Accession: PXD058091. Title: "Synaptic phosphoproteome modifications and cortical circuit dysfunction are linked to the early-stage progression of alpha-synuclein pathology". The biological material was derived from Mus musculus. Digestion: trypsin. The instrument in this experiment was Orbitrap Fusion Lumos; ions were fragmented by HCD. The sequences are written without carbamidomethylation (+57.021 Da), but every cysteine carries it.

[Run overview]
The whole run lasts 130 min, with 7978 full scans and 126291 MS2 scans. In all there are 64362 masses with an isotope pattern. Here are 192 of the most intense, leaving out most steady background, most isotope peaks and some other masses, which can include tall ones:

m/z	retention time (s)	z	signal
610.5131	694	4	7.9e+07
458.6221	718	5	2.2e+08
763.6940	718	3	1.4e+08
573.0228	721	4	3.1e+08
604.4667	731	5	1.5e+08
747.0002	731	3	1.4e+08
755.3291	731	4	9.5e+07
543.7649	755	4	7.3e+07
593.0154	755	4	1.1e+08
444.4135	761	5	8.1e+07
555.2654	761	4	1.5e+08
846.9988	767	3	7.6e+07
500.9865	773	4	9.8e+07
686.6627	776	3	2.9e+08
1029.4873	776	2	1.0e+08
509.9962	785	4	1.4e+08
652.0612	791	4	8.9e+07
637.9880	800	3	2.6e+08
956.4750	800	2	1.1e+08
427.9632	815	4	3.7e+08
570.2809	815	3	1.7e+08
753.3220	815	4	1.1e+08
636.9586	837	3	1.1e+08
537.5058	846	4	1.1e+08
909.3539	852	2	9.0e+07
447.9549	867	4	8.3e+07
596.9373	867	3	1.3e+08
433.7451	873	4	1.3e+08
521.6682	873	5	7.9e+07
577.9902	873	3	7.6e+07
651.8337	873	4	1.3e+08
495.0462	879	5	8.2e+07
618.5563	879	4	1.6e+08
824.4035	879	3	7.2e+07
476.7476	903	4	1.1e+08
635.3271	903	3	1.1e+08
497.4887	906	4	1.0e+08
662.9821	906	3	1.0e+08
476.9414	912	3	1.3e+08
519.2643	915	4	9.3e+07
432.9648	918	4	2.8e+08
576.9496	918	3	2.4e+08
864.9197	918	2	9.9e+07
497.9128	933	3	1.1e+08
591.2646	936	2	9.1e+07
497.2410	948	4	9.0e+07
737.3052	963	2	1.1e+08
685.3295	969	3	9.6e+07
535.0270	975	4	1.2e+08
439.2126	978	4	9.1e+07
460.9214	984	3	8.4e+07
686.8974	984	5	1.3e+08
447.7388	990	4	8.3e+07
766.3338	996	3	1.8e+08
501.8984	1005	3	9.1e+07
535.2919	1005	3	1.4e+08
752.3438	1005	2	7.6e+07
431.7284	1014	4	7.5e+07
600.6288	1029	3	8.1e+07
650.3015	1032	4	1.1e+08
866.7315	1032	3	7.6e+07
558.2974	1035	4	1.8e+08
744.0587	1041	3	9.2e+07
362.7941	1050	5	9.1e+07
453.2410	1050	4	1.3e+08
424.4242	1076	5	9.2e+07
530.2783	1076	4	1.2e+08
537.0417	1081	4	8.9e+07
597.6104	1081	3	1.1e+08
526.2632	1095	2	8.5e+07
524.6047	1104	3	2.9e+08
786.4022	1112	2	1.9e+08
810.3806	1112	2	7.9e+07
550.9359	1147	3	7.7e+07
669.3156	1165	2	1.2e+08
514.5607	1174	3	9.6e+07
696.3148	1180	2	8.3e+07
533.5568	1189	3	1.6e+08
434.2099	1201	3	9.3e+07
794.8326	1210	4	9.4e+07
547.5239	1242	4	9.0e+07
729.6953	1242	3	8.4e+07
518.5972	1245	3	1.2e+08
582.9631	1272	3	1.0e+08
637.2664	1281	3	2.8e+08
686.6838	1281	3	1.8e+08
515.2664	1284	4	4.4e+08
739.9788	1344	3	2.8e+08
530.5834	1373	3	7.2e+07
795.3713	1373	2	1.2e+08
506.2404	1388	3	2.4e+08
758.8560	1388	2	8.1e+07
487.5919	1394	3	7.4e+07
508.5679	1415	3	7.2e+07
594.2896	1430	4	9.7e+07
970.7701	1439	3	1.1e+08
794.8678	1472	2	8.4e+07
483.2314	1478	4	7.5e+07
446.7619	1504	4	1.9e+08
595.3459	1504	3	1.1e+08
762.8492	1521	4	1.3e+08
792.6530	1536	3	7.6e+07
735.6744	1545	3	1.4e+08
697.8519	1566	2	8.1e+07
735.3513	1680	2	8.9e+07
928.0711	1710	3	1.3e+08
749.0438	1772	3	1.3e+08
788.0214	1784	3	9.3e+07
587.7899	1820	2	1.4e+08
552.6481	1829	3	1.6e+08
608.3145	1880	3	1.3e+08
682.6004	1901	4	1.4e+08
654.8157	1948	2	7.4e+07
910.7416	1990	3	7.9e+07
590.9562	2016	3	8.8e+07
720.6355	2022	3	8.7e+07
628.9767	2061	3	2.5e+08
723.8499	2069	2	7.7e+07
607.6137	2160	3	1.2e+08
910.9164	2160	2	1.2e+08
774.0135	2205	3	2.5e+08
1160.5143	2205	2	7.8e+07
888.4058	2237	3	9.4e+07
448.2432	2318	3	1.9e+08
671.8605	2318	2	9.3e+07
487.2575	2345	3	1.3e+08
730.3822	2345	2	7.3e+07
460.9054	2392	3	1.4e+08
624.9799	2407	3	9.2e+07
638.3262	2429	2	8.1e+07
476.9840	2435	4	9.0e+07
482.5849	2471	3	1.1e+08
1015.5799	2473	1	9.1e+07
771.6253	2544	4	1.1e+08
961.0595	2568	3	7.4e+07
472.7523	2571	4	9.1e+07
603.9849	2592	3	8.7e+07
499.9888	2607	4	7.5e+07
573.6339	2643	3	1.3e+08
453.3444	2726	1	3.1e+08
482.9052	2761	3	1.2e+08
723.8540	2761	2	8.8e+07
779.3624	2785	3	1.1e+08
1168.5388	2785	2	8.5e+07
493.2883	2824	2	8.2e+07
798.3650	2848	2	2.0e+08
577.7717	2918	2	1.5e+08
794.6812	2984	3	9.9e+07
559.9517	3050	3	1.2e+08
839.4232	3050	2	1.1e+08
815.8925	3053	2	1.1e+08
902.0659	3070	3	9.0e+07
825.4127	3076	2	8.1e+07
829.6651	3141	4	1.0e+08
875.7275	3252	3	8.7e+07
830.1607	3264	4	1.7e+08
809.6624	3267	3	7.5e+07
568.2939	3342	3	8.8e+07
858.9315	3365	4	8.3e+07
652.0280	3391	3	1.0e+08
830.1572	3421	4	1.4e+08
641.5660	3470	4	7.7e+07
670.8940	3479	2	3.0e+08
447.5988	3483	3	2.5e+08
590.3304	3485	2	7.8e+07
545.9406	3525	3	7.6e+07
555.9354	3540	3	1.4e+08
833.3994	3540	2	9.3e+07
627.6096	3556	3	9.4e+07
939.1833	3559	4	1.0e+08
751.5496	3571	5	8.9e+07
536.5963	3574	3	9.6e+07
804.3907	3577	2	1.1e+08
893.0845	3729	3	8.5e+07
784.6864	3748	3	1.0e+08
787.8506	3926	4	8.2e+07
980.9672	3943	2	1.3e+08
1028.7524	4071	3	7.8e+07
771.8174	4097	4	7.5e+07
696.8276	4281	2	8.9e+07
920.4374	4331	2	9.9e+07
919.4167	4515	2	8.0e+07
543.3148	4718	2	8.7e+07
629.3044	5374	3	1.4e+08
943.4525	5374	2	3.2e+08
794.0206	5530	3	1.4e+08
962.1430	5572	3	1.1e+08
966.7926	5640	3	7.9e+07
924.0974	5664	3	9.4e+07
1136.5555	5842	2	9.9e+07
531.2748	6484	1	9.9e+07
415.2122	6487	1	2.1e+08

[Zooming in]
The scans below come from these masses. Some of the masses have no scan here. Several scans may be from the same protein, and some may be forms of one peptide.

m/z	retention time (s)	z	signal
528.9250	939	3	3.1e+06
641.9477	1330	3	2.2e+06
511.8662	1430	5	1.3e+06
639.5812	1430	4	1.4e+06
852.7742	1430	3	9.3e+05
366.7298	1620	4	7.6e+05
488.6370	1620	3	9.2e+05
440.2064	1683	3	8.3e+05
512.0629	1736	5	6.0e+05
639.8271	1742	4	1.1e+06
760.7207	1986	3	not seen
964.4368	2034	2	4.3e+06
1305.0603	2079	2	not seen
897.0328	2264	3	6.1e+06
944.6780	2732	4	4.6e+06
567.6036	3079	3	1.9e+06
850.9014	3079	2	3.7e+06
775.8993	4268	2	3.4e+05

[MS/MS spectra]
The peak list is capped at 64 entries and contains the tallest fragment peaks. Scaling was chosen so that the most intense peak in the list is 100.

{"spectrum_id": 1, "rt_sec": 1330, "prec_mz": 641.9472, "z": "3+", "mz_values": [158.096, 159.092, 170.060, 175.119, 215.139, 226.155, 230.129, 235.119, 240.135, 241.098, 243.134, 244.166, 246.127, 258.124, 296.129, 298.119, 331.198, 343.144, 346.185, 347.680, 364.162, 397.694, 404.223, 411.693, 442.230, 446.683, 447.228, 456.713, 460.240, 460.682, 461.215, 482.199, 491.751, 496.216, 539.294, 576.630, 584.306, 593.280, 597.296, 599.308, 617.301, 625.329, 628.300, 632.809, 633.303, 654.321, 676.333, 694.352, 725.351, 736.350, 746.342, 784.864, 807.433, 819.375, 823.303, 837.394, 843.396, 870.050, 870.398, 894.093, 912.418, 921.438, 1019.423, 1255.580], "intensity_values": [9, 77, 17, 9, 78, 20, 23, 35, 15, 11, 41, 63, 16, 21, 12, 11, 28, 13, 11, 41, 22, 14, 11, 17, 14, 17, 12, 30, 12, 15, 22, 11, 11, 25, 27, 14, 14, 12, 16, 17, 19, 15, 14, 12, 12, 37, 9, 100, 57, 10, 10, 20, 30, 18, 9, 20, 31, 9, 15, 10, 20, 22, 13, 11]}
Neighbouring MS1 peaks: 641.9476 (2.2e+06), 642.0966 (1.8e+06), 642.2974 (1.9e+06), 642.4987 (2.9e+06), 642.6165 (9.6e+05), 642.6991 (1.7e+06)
Interpreted peaks: 331.198 [y3] | 460.240 [y4] | 597.296 [y5] | 694.352 [y6] | 347.680 [y6++] | 807.433 [y7] | 404.223 [y7++] | 442.230 [y4-H2O] | 823.303 [b8-H3PO4] | 460.682 [b9-H3PO4++] | 1019.423 [b10-H3PO4] | 364.162 [internal PHE] | 461.215 [internal PHEP]
Peptide call: ANSKS[Phospho]EGS[Phospho]PVLPHEPSK - low, 40% / ANS[Phospho]KSEGS[Phospho]PVLPHEPSK - very low, 35% / ANS[Phospho]KS[Phospho]EGSPVLPHEPSK - very low, 10%
Too few site-determining ions to place the modification firmly.
From: Traf2 and NCK-interacting protein kinase (Tnik, P83510)

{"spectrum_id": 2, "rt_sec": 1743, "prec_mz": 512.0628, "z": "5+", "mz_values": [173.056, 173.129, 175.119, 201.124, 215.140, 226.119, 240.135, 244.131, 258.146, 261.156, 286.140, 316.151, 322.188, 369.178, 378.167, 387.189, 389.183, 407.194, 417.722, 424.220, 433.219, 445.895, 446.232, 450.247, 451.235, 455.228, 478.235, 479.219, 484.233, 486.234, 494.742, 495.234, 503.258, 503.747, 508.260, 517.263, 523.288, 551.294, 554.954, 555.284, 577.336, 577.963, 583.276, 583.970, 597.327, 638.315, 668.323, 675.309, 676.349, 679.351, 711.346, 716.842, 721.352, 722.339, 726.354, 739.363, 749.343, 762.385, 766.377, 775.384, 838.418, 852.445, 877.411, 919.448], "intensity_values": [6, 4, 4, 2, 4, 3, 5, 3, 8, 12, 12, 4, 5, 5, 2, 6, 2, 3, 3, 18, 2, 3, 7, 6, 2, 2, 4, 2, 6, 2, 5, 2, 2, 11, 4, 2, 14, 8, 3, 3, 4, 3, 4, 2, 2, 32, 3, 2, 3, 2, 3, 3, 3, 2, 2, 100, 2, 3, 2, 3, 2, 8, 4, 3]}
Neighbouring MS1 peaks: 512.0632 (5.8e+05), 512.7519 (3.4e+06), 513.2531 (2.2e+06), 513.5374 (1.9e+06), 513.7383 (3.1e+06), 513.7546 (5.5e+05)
Interpreted peaks: 175.119 [y1] | 322.188 [y2] | 450.247 [y3] | 551.294 [y4] | 679.351 [y5] | 597.327 [y10++] | 711.346 [b6] | 455.228 [b11+++] | 484.233 [b12+++] | 775.384 [b13++] | 517.263 [b13+++] | 554.954 [b14+++] | 583.970 [b15+++] | 433.219 [y3-NH3] | 877.411 [y7-NH3] | 721.352 [y12-NH3++] | 716.842 [b12-H2O++] | 766.377 [b13-H2O++] | 555.284 [b14+++ isotope]
Peptide call: DQRPVN[Deamidated]HLHQHSVLSQQTQFR - medium, 75% / DQ[Deamidated]RPVNHLHQHSVLSQQTQFR - very low, 10% / DQRPVNHLHQ[Deamidated]HSVLSQQTQFR - very low, 5%
Too few site-determining ions to place the modification firmly.
From: Rho GTPase-activating protein 21 (Arhgap21, Q6DFV3)

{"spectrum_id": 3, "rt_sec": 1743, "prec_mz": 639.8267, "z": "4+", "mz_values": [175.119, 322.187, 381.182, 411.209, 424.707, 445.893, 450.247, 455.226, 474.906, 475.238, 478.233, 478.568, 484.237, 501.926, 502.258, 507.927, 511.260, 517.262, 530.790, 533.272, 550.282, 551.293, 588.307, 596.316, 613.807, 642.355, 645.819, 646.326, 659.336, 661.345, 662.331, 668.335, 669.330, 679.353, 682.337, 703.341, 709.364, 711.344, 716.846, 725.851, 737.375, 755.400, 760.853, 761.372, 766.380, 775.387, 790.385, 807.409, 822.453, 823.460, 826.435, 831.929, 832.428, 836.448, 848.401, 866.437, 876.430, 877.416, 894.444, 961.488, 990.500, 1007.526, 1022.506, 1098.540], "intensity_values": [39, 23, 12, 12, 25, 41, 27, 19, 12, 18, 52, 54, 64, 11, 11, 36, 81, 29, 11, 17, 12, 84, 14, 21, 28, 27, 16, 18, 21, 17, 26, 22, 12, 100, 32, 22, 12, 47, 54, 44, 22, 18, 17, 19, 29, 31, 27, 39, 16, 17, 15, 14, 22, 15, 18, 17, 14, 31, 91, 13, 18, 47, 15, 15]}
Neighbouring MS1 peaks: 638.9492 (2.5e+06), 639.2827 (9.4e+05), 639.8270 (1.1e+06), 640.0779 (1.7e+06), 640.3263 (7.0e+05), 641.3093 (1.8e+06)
Interpreted peaks: 175.119 [y1] | 322.187 [y2] | 450.247 [y3] | 551.293 [y4] | 679.353 [y5] | 807.409 [y6] | 894.444 [y7] | 1007.526 [y8] | 596.316 [b5] | 711.344 [b6] | 848.401 [b7] | 424.707 [b7++] | 961.488 [b8] | 1098.540 [b9] | 613.807 [b10++] | 682.337 [b11++] | 455.226 [b11+++] | 725.851 [b12++] | 484.237 [b12+++] | 775.387 [b13++] | 517.262 [b13+++] | 831.929 [b14++] | 669.330 [b17+++] | 661.345 [y5-H2O] | 662.331 [y5-NH3] | 790.385 [y6-NH3] | 876.430 [y7-H2O] | 877.416 [y7-NH3] | 990.500 [y8-NH3] | 588.307 [y10-H2O++] | 716.846 [b12-H2O++] | 766.380 [b13-H2O++] | 866.437 [b15-H2O++] | 832.428 [b14++ isotope]
Peptide call: DQRPVN[Deamidated]HLHQHSVLSQQTQFR - fairly high, 95%
From: Rho GTPase-activating protein 21 (Arhgap21, Q6DFV3)

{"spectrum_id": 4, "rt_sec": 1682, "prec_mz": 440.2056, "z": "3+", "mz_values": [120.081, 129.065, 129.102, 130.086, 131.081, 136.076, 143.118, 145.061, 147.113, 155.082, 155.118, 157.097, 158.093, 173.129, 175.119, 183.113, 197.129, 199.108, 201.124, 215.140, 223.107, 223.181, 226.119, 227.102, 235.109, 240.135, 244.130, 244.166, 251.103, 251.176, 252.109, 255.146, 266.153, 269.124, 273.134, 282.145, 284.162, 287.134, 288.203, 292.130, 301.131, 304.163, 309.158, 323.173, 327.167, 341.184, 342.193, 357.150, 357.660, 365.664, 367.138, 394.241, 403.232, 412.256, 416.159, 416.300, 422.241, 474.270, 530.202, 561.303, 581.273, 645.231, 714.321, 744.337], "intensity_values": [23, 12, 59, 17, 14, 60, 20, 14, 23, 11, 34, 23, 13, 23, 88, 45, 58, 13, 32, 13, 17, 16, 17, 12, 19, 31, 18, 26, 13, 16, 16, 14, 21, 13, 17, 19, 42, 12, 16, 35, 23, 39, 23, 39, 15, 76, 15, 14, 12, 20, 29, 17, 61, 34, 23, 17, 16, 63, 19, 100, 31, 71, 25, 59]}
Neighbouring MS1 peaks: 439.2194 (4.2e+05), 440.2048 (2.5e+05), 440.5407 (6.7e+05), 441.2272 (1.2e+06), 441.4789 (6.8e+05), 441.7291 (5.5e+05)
Interpreted peaks: 175.119 [y1] | 304.163 [y2] | 403.232 [y3] | 474.270 [y4] | 561.303 [y5] | 416.159 [b3] | 530.202 [b4] | 645.231 [b5] | 158.093 [y1-NH3] | 287.134 [y2-NH3] | 251.103 [a2] | 367.138 [internal HND] | 136.076 [immonium Y]
Peptide call: DYHNDLSAVER - high, 99%
From: Kelch-like protein 22 (Klhl22, Q99JN2)

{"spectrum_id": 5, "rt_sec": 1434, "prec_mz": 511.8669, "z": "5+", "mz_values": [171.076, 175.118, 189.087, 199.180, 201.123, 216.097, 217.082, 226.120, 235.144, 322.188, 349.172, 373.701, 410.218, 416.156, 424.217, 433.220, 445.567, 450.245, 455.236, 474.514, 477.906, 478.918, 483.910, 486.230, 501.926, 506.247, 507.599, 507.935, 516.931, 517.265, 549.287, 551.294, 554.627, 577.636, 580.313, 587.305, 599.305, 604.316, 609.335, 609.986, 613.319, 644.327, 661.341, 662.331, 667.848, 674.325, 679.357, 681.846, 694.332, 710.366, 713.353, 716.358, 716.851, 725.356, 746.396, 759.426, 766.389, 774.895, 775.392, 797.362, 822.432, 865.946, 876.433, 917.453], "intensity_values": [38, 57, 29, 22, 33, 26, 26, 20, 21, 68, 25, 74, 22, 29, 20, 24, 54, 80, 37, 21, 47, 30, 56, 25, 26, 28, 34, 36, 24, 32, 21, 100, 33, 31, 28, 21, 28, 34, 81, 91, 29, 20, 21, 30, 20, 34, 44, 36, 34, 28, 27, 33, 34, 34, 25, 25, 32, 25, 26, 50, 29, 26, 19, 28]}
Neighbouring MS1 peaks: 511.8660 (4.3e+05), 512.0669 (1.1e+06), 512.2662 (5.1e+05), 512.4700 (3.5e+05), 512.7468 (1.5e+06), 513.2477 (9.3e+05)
Against scan 3, this peptide measures about 0.98 Da lighter. Recurring here: scan 3's y1, y2, y3, y4 and y5. Shifted by that mass, divided by the ion's charge: scan 3's b6 to 710.366, b7++ to 424.217, b10++ to 613.319, b11++ to 681.846, b12++ to 725.356.
Interpreted peaks: 175.118 [y1] | 322.188 [y2] | 450.245 [y3] | 551.294 [y4] | 679.357 [y5] | 710.366 [b6] | 424.217 [b7++] | 549.287 [b9++] | 613.319 [b10++] | 681.846 [b11++] | 725.356 [b12++] | 483.910 [b12+++] | 774.895 [b13++] | 516.931 [b13+++] | 554.627 [b14+++] | 433.220 [y3-NH3] | 661.341 [y5-H2O] | 662.331 [y5-NH3] | 876.433 [y7-H2O] | 604.316 [b10-H2O++] | 716.358 [b12-H2O++] | 716.851 [b12-NH3++] | 766.389 [b13-NH3++] | 822.432 [b14-H2O++] | 865.946 [b15-H2O++] | 216.097 [a2] | 201.123 [internal LS] | 517.265 [b13+++ isotope] | 775.392 [b13++ isotope]
Peptide call: DQRPVNHLHQHSVLSQQTQFR - high, 99%
From: Rho GTPase-activating protein 21 (Arhgap21, Q6DFV3)
Probable second peptide in the scan: KGPNGYGFNLHSDK [z=3] - 349.172 [y3] | 486.230 [y4] | 674.325 [b7] | 917.453 [y8]

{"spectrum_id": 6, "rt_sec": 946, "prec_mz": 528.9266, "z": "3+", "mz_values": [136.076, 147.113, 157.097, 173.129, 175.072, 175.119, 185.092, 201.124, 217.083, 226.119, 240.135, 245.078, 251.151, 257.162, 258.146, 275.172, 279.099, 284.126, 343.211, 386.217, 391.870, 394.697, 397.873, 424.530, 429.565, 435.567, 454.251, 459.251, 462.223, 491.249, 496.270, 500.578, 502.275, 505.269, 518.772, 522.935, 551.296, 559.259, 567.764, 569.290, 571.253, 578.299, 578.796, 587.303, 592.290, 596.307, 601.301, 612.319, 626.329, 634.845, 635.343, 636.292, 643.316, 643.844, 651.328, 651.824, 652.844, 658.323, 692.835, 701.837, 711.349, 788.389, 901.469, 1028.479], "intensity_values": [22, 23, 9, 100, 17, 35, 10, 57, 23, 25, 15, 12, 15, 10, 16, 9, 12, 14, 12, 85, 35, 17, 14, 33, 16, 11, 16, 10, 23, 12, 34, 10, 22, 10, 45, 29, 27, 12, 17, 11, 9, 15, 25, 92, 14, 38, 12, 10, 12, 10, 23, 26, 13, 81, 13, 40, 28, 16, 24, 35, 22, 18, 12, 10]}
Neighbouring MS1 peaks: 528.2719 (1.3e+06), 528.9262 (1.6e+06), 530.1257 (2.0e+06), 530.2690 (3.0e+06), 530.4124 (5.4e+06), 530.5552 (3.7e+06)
Interpreted peaks: 175.119 [y1] | 386.217 [y3] | 284.126 [y4++] | 567.764 [y9++] | 636.292 [y10++] | 424.530 [y10+++] | 692.835 [y11++] | 462.223 [y11+++] | 201.124 [b2] | 454.251 [y8-H3PO4++] | 518.772 [y9-H3PO4++] | 587.303 [y10-H3PO4++] | 643.844 [y11-H3PO4++] | 788.389 [b7-NH3] | 394.697 [b7-NH3++] | 551.296 [b10-H3PO4++] | 173.129 [a2] | 496.270 [precursor-H3PO4+++] | 522.935 [precursor-H2O+++] | 226.119 [internal QP] | 251.151 [internal LH]
Peptide call: SLLHEQPRGT[Phospho]PNR - high, 99%
From: Kelch-like protein 22 (Klhl22, Q99JN2)

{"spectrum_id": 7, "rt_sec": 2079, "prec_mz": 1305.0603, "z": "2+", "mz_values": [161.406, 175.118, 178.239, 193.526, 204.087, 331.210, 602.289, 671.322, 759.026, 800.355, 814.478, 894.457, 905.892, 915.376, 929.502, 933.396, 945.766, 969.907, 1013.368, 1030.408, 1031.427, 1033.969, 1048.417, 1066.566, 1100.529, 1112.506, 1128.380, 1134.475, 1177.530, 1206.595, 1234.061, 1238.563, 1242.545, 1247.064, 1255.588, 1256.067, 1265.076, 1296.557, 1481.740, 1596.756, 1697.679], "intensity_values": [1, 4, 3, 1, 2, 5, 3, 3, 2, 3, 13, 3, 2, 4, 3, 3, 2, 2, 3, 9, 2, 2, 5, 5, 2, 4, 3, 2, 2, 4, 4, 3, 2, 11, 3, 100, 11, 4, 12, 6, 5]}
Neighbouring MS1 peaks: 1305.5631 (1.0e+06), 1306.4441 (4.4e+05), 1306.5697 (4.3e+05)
Interpreted peaks: 175.118 [y1] | 331.210 [y3] | 814.478 [y7] | 929.502 [y8] | 1066.566 [y9] | 1481.740 [y14] | 1596.756 [y15] | 602.289 [b6] | 1013.368 [b9] | 1128.380 [b10] | 1112.506 [y21-H3PO4++] | 800.355 [b8-H3PO4] | 915.376 [b9-H3PO4] | 1030.408 [b10-H3PO4] | 1697.679 [b17-H3PO4] | 969.907 [b19-H3PO4++] | 1256.067 [precursor-H3PO4++] | 1296.557 [precursor-NH3++]
Peptide call: TGESARS[Phospho]EDDAASGEHDIQIEGVR - fairly high, 95%
From: Synaptic vesicle 2-related protein (Svop, Q8BFT9)

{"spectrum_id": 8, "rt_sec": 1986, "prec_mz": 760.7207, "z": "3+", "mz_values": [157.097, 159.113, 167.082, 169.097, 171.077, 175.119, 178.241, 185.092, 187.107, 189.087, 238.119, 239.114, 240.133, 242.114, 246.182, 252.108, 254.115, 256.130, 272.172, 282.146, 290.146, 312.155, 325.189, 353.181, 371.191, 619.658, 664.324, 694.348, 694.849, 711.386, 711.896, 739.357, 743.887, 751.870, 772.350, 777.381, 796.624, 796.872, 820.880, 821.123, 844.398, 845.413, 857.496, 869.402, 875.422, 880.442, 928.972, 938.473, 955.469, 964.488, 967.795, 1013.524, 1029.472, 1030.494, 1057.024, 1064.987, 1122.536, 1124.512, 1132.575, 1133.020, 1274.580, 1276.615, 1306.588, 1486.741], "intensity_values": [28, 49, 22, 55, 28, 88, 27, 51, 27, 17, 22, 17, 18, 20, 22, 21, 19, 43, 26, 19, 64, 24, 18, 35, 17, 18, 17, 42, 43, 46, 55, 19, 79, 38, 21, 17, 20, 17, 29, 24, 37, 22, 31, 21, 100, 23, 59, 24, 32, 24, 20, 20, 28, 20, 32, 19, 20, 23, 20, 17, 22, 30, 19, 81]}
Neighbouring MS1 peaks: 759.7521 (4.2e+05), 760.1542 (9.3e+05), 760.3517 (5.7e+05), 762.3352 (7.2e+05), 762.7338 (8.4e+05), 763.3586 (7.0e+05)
Interpreted peaks: 175.119 [y1] | 290.146 [y2] | 875.422 [y8] | 1276.615 [y12] | 1486.741 [y14] | 743.887 [y14++] | 880.442 [y17++] | 928.972 [y18++] | 964.488 [y19++] | 169.097 [b2] | 256.130 [b3] | 353.181 [b4] | 238.119 [b3-H2O] | 694.849 [b15-NH3++] | 325.189 [a4] | 282.146 [internal PSP] | 371.191 [internal PSSV]
Peptide call: APSPAPSSVPLGSEKPSSVSQDR - high, 99%
From: Ankyrin repeat domain-containing protein 17 (Ankrd17, Q99NH0)

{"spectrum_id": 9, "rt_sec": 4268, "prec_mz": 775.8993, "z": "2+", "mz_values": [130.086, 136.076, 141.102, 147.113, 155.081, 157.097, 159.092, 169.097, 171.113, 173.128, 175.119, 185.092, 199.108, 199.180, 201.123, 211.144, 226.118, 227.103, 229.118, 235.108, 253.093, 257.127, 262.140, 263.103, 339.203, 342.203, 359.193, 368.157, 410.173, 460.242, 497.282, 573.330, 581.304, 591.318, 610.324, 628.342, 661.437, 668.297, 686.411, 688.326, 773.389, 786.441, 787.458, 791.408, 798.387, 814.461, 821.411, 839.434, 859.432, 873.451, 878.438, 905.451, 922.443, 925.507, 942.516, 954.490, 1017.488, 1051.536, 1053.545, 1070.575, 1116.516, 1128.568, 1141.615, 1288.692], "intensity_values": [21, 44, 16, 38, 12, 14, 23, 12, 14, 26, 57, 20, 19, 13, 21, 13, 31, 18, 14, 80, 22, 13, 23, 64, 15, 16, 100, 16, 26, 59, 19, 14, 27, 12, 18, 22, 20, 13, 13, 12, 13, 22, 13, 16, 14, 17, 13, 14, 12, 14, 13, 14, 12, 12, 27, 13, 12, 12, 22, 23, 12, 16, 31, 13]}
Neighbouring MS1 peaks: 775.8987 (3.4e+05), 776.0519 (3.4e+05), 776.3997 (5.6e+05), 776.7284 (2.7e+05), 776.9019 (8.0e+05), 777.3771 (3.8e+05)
Interpreted peaks: 147.113 [y1] | 262.140 [y2] | 359.193 [y3] | 460.242 [y4] | 573.330 [y5] | 686.411 [y6] | 814.461 [y7] | 942.516 [y8] | 1070.575 [y9] | 1141.615 [y10] | 1288.692 [y11] | 263.103 [b2] | 410.173 [b3] | 130.086 [y1-NH3] | 925.507 [y8-NH3] | 1053.545 [y9-NH3] | 235.108 [a2] | 171.113 [internal TP-CO] | 199.108 [internal TP] | 257.127 [internal QQ]
Peptide call: DFFAQQQLLTPDK - high, 99%
From: Cytosolic iron-sulfur assembly component 3 (Ciao3, Q7TMW6)

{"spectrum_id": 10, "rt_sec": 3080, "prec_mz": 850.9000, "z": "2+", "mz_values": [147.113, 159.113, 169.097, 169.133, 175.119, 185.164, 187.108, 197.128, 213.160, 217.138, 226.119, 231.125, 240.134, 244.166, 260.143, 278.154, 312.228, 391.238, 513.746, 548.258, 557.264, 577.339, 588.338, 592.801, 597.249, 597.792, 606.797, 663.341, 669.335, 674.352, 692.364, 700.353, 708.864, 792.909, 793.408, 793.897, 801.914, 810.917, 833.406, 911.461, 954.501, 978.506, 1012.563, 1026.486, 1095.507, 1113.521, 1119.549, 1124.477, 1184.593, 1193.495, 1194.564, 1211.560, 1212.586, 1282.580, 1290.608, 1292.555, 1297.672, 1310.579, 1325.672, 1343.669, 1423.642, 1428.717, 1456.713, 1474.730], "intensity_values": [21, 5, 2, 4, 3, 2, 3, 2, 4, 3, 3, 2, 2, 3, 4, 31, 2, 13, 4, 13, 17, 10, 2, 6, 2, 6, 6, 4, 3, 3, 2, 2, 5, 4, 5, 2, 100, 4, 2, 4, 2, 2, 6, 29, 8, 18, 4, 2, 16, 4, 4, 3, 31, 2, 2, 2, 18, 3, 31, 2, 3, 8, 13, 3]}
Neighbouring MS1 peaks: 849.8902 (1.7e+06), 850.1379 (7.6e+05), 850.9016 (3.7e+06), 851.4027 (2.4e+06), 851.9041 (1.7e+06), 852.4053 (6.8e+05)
Interpreted peaks: 147.113 [y1] | 278.154 [y2] | 391.238 [y3] | 577.339 [y5] | 692.364 [y6] | 674.352 [y11++] | 187.108 [b2] | 1124.477 [b9] | 1310.579 [b11] | 1423.642 [b12] | 260.143 [y2-H2O] | 708.864 [y12-H3PO4++] | 169.097 [b2-H2O] | 669.335 [b6-H3PO4] | 911.461 [b8-H3PO4] | 1026.486 [b9-H3PO4] | 513.746 [b9-H3PO4++] | 1113.521 [b10-H3PO4] | 1193.495 [b10-H2O] | 557.264 [b10-H3PO4++] | 597.249 [b10-H2O++] | 1212.586 [b11-H3PO4] | 1292.555 [b11-H2O] | 606.797 [b11-H3PO4++] | 1325.672 [b12-H3PO4] | 663.341 [b12-H3PO4++] | 1456.713 [b13-H3PO4] | 159.113 [a2] | 801.914 [precursor-H3PO4++] | 185.164 [internal VL-CO] | 213.160 [internal VL]
Peptide call: SVS[Phospho]QERLEDSVLMK - high, 98%
From: Rho GTPase-activating protein 21 (Arhgap21, Q6DFV3)

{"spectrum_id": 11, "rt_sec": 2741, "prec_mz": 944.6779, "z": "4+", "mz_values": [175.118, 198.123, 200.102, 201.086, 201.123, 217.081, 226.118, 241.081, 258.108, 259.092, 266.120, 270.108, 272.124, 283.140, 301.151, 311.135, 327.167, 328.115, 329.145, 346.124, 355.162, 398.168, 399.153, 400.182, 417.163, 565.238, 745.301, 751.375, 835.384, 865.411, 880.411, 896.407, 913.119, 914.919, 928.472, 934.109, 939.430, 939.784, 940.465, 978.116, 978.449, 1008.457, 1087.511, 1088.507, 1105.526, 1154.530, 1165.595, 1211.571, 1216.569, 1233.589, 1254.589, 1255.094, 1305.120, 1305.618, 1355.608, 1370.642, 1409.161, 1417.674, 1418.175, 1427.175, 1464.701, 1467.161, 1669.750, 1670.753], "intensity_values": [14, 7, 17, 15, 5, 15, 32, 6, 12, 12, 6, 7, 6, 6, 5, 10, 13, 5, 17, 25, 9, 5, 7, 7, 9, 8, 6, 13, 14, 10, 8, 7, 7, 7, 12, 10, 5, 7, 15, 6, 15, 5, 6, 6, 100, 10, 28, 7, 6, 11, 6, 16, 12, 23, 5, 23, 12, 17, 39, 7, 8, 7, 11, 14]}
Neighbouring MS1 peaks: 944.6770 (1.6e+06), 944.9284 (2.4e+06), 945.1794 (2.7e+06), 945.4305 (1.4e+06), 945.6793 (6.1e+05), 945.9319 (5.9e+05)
Interpreted peaks: 175.118 [y1] | 226.118 [y3++] | 751.375 [y6] | 880.411 [y7] | 1008.457 [y8] | 1105.526 [y9] | 1233.589 [y10] | 1669.750 [y14] | 835.384 [y14++] | 978.116 [y26+++] | 200.102 [b3] | 329.145 [b4] | 400.182 [b5] | 745.301 [b8] | 1370.642 [b14] | 1087.511 [y9-H2O] | 1088.507 [y9-NH3] | 1254.589 [y23-H3PO4++] | 1305.120 [y24-H3PO4++] | 1417.674 [y26-H3PO4++] | 311.135 [b4-H2O] | 1154.530 [b24-H3PO4++] | 301.151 [a4] | 201.086 [internal AE] | 201.123 [internal SL] | 217.081 [internal SE] | 241.081 [internal EE-H2O] | 258.108 [internal QE] | 259.092 [internal EE] | 272.124 [internal AEA] | 327.167 [internal PQT] | 328.115 [internal SEE-H2O] | 346.124 [internal SEE] | 355.162 [internal PQE] | 417.163 [internal EASE] | 565.238 [internal PSDHQ] | 978.449 [y26+++ isotope] | 1255.094 [y23-H3PO4++ isotope] | 1305.618 [y24-H3PO4++ isotope] | 1418.175 [y26-H3PO4++ isotope] | 1670.753 [y14 isotope]
Peptide call: AGAEASEEVPQTSLSSARPGT[Phospho]PSDHQPQEATQFER - very low, 35% / AGAEASEEVPQTSLS[Phospho]SARPGTPSDHQPQEATQFER - very low, 30% / AGAEASEEVPQTSLSS[Phospho]ARPGTPSDHQPQEATQFER - very low, 25% / AGAEASEEVPQTS[Phospho]LSSARPGTPSDHQPQEATQFER - very low, 10%
Too few site-determining ions to place the modification firmly.
From: GRB10-interacting GYF protein 2 (Gigyf2, Q6Y7W8)

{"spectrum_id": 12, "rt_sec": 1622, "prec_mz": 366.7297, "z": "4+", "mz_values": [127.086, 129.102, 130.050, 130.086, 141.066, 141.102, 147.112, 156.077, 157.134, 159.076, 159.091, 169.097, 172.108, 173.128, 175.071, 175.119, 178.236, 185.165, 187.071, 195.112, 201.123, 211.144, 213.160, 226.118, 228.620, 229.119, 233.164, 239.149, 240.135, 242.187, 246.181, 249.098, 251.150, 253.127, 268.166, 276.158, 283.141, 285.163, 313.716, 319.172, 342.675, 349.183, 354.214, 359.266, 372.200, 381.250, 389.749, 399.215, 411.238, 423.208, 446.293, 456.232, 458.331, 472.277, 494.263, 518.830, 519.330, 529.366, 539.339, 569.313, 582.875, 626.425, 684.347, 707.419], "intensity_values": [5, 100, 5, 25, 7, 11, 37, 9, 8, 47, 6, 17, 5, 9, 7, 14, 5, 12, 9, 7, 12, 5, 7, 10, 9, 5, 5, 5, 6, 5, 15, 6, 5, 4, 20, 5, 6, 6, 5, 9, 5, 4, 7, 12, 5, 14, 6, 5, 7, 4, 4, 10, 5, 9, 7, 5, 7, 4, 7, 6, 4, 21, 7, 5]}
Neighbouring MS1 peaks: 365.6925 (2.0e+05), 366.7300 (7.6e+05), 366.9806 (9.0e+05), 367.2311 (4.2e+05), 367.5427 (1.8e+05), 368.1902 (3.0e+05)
Interpreted peaks: 147.112 [y1] | 246.181 [y2] | 359.266 [y3] | 458.331 [y4] | 529.366 [y5] | 626.425 [y6] | 313.716 [y6++] | 518.830 [y10++] | 582.875 [y11++] | 187.071 [b2] | 129.102 [y1-H2O] | 130.086 [y1-NH3] | 159.076 [a2] | 268.166 [internal PAV] | 283.141 [internal GPQ] | 354.214 [internal PQK] | 381.250 [internal PAVL] | 411.238 [internal KGPQ]
Peptide call: DALKGPQKPAVLVK - high, 99%
From: Dihydroorotate dehydrogenase (quinone), mitochondrial (Dhodh, O35435)

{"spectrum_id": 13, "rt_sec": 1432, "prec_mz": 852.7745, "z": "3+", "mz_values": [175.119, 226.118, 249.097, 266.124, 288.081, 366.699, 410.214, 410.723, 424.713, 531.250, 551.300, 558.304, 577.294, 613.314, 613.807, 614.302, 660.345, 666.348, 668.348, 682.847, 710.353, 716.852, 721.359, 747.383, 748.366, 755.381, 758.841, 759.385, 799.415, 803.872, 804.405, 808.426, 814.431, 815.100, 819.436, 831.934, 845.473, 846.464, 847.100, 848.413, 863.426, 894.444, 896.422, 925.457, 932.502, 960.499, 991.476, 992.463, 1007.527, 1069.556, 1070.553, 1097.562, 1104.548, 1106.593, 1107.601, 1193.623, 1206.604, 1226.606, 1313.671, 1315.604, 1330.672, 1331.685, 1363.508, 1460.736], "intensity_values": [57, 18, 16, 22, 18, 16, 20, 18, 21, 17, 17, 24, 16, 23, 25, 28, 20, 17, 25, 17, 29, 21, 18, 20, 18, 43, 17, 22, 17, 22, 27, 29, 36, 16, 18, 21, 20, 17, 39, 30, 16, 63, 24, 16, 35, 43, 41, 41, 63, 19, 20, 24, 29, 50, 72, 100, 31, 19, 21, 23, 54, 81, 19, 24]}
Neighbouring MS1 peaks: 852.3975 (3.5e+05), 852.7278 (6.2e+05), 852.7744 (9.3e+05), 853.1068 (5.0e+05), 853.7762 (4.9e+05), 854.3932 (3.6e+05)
Interpreted peaks: 175.119 [y1] | 551.300 [y4] | 894.444 [y7] | 1007.527 [y8] | 1106.593 [y9] | 1193.623 [y10] | 1330.672 [y11] | 710.353 [b6] | 960.499 [b8] | 1097.562 [b9] | 613.314 [b10++] | 1313.671 [y11-NH3] | 721.359 [y12-NH3++] | 1069.556 [y18-H2O++] | 716.852 [b12-NH3++] | 932.502 [a8] | 1107.601 [y9 isotope] | 1331.685 [y11 isotope]
Peptide call: DQRPVNHLHQHSVLSQQTQFR picked at isotope +1 - fairly high, 95%
From: Rho GTPase-activating protein 21 (Arhgap21, Q6DFV3)

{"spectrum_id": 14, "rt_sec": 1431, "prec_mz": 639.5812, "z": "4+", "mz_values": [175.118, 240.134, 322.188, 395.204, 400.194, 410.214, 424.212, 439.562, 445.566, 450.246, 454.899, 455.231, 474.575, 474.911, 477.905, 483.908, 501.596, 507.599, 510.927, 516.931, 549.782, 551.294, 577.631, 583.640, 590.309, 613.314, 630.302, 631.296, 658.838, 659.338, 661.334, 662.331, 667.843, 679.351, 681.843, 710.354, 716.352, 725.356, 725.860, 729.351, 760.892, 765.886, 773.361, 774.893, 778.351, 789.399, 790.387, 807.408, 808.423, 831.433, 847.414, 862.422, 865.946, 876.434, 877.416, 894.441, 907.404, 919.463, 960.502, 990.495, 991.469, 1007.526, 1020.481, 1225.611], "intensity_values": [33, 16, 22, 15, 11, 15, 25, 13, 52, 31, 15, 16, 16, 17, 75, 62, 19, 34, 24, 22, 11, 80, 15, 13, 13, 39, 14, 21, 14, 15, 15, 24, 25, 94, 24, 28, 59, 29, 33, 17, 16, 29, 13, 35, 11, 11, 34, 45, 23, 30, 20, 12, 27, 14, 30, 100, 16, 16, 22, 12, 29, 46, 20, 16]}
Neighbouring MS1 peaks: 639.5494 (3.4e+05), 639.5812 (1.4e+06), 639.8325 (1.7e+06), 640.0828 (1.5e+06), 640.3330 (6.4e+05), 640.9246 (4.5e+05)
Same neutral mass as scan 5, in a different charge state and at about the same time. The peaks in common include scan 5's b12+++, b13++, b13+++, y1, y2, y3, y4 and y5.
Interpreted peaks: 175.118 [y1] | 322.188 [y2] | 450.246 [y3] | 551.294 [y4] | 679.351 [y5] | 807.408 [y6] | 894.441 [y7] | 1007.526 [y8] | 400.194 [b3] | 710.354 [b6] | 847.414 [b7] | 424.212 [b7++] | 960.502 [b8] | 1225.611 [b10] | 613.314 [b10++] | 681.843 [b11++] | 454.899 [b11+++] | 725.356 [b12++] | 483.908 [b12+++] | 774.893 [b13++] | 516.931 [b13+++] | 831.433 [b14++] | 583.640 [b15+++] | 661.334 [y5-H2O] | 662.331 [y5-NH3] | 789.399 [y6-H2O] | 790.387 [y6-NH3] | 395.204 [y6-H2O++] | 876.434 [y7-H2O] | 877.416 [y7-NH3] | 990.495 [y8-NH3] | 716.352 [b12-H2O++] | 765.886 [b13-H2O++] | 865.946 [b15-H2O++] | 455.231 [b11+++ isotope] | 725.860 [b12++ isotope]
Peptide call: DQRPVNHLHQHSVLSQQTQFR - high, 99%
From: Rho GTPase-activating protein 21 (Arhgap21, Q6DFV3)

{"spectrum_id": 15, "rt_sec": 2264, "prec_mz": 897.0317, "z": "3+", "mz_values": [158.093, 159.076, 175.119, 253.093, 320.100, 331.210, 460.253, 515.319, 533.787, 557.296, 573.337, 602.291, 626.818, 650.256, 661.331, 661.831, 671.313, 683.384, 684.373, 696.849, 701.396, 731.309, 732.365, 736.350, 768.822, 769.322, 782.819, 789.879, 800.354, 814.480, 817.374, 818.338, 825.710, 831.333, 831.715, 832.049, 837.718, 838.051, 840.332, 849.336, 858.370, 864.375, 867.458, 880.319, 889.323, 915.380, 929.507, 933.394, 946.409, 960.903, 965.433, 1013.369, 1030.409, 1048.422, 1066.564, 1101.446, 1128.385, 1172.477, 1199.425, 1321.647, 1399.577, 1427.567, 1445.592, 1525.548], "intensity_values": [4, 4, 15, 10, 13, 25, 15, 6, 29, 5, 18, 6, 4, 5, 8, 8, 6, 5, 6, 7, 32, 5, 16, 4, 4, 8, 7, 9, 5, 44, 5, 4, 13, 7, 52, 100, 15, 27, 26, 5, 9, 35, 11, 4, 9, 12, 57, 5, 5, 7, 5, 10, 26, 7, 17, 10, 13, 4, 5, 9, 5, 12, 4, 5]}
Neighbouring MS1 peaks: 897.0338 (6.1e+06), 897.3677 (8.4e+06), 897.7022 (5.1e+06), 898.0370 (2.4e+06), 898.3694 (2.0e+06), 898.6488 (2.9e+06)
Against scan 7, this peptide measures about 79.97 Da heavier. The peaks in common include scan 7's b6, b9, b10, y1, y3, y7, y8 and y9.
Interpreted peaks: 175.119 [y1] | 331.210 [y3] | 460.253 [y4] | 573.337 [y5] | 701.396 [y6] | 814.480 [y7] | 929.507 [y8] | 1066.564 [y9] | 533.787 [y9++] | 626.818 [y11++] | 960.903 [y17++] | 159.076 [b2] | 602.291 [b6] | 1013.369 [b9] | 1128.385 [b10] | 1199.425 [b11] | 158.093 [y1-NH3] | 683.384 [y6-H2O] | 684.373 [y6-NH3] | 1321.647 [y12-H3PO4] | 661.331 [y12-H3PO4++] | 696.849 [y13-H3PO4++] | 732.365 [y14-H3PO4++] | 789.879 [y15-H3PO4++] | 671.313 [b7-H3PO4] | 800.354 [b8-H3PO4] | 880.319 [b8-H2O] | 915.380 [b9-H3PO4] | 1030.409 [b10-H3PO4] | 1101.446 [b11-H3PO4] | 1172.477 [b12-H3PO4] | 1525.548 [b15-H3PO4] | 889.323 [b17-H3PO4++] | 864.375 [precursor-H3PO4+++] | 253.093 [internal HD] | 661.831 [y12-H3PO4++ isotope]
Peptide call: TGESARS[Phospho]EDDAAS[Phospho]GEHDIQIEGVR - medium, 80% / TGES[Phospho]ARSEDDAAS[Phospho]GEHDIQIEGVR - very low, 15%
Too few site-determining ions to place the modification firmly.
From: Synaptic vesicle 2-related protein (Svop, Q8BFT9)

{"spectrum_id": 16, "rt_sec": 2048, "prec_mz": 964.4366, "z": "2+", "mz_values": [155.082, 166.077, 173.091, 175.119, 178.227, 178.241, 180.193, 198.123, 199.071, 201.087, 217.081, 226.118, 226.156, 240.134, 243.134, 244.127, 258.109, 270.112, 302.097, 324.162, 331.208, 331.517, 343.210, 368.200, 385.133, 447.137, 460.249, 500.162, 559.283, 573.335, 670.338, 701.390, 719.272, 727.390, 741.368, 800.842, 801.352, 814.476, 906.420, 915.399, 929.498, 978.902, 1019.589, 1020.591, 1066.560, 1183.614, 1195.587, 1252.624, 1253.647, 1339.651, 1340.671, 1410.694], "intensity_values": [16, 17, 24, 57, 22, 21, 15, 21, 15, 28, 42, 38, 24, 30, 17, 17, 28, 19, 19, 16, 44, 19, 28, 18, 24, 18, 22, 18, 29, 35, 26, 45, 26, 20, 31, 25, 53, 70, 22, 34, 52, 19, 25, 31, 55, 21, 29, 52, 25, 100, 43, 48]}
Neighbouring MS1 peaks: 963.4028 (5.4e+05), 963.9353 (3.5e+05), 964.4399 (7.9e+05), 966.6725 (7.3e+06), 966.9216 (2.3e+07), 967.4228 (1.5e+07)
Relative to scan 7, the neutral mass is about 681.25 Da lighter. Shared peaks include that scan's y1, y3, y7, y8 and y9. Moved by the same mass: that scan's b10 to 447.137 (b4 here).
Interpreted peaks: 175.119 [y1] | 331.208 [y3] | 460.249 [y4] | 573.335 [y5] | 701.390 [y6] | 814.476 [y7] | 929.498 [y8] | 1066.560 [y9] | 1252.624 [y11] | 1339.651 [y12] | 670.338 [y12++] | 1410.694 [y13] | 741.368 [y14++] | 217.081 [b2] | 447.137 [b4] | 199.071 [b2-H2O] | 500.162 [b5-H2O] | 243.134 [internal IE] | 258.109 [internal DAA] | 302.097 [internal DDA]
Peptide call: SEDDAASGEHDIQIEGVR - high, 99%
From: Synaptic vesicle 2-related protein (Svop, Q8BFT9)

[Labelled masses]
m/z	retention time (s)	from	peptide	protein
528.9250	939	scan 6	SLLHEQPRGT[Phospho]PNR	Klhl22
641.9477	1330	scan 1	ANSKS[Phospho]EGS[Phospho]PVLPHEPSK (site uncertain)	Tnik
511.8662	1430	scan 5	DQRPVNHLHQHSVLSQQTQFR	Arhgap21
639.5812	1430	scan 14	DQRPVNHLHQHSVLSQQTQFR	Arhgap21
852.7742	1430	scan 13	DQRPVNHLHQHSVLSQQTQFR picked at isotope +1	Arhgap21
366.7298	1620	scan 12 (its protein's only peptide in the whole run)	DALKGPQKPAVLVK	Dhodh (rests on one peptide)
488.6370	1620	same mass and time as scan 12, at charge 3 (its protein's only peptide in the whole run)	DALKGPQKPAVLVK	Dhodh (rests on one peptide)
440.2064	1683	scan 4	DYHNDLSAVER	Klhl22
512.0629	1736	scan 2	DQRPVN[Deamidated]HLHQHSVLSQQTQFR (site uncertain)	Arhgap21
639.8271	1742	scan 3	DQRPVN[Deamidated]HLHQHSVLSQQTQFR	Arhgap21
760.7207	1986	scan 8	APSPAPSSVPLGSEKPSSVSQDR	Ankrd17
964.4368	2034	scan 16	SEDDAASGEHDIQIEGVR	Svop
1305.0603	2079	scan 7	TGESARS[Phospho]EDDAASGEHDIQIEGVR	Svop
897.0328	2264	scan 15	TGESARS[Phospho]EDDAAS[Phospho]GEHDIQIEGVR (site uncertain)	Svop
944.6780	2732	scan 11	AGAEASEEVPQTSLSSARPGT[Phospho]PSDHQPQEATQFER (site uncertain)	Gigyf2
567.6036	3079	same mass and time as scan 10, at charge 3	SVS[Phospho]QERLEDSVLMK	Arhgap21
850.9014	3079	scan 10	SVS[Phospho]QERLEDSVLMK	Arhgap21
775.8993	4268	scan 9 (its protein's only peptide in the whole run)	DFFAQQQLLTPDK	Ciao3 (rests on one peptide)

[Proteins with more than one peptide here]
- Scans 2, 3, 5, 10, 13 and 14: 2 peptides of Rho GTPase-activating protein 21 (Arhgap21, Q6DFV3). These scans cover residues 452-465 and 642-662 of its 1945 residues.
- Scans 4 and 6: 2 peptides of Kelch-like protein 22 (Klhl22, Q99JN2). These scans cover residues 408-418 and 596-608 of its 634 residues.
- Scans 7, 15 and 16: 2 peptides of Synaptic vesicle 2-related protein (Svop, Q8BFT9). These scans cover residues 19-42 of its 548 residues.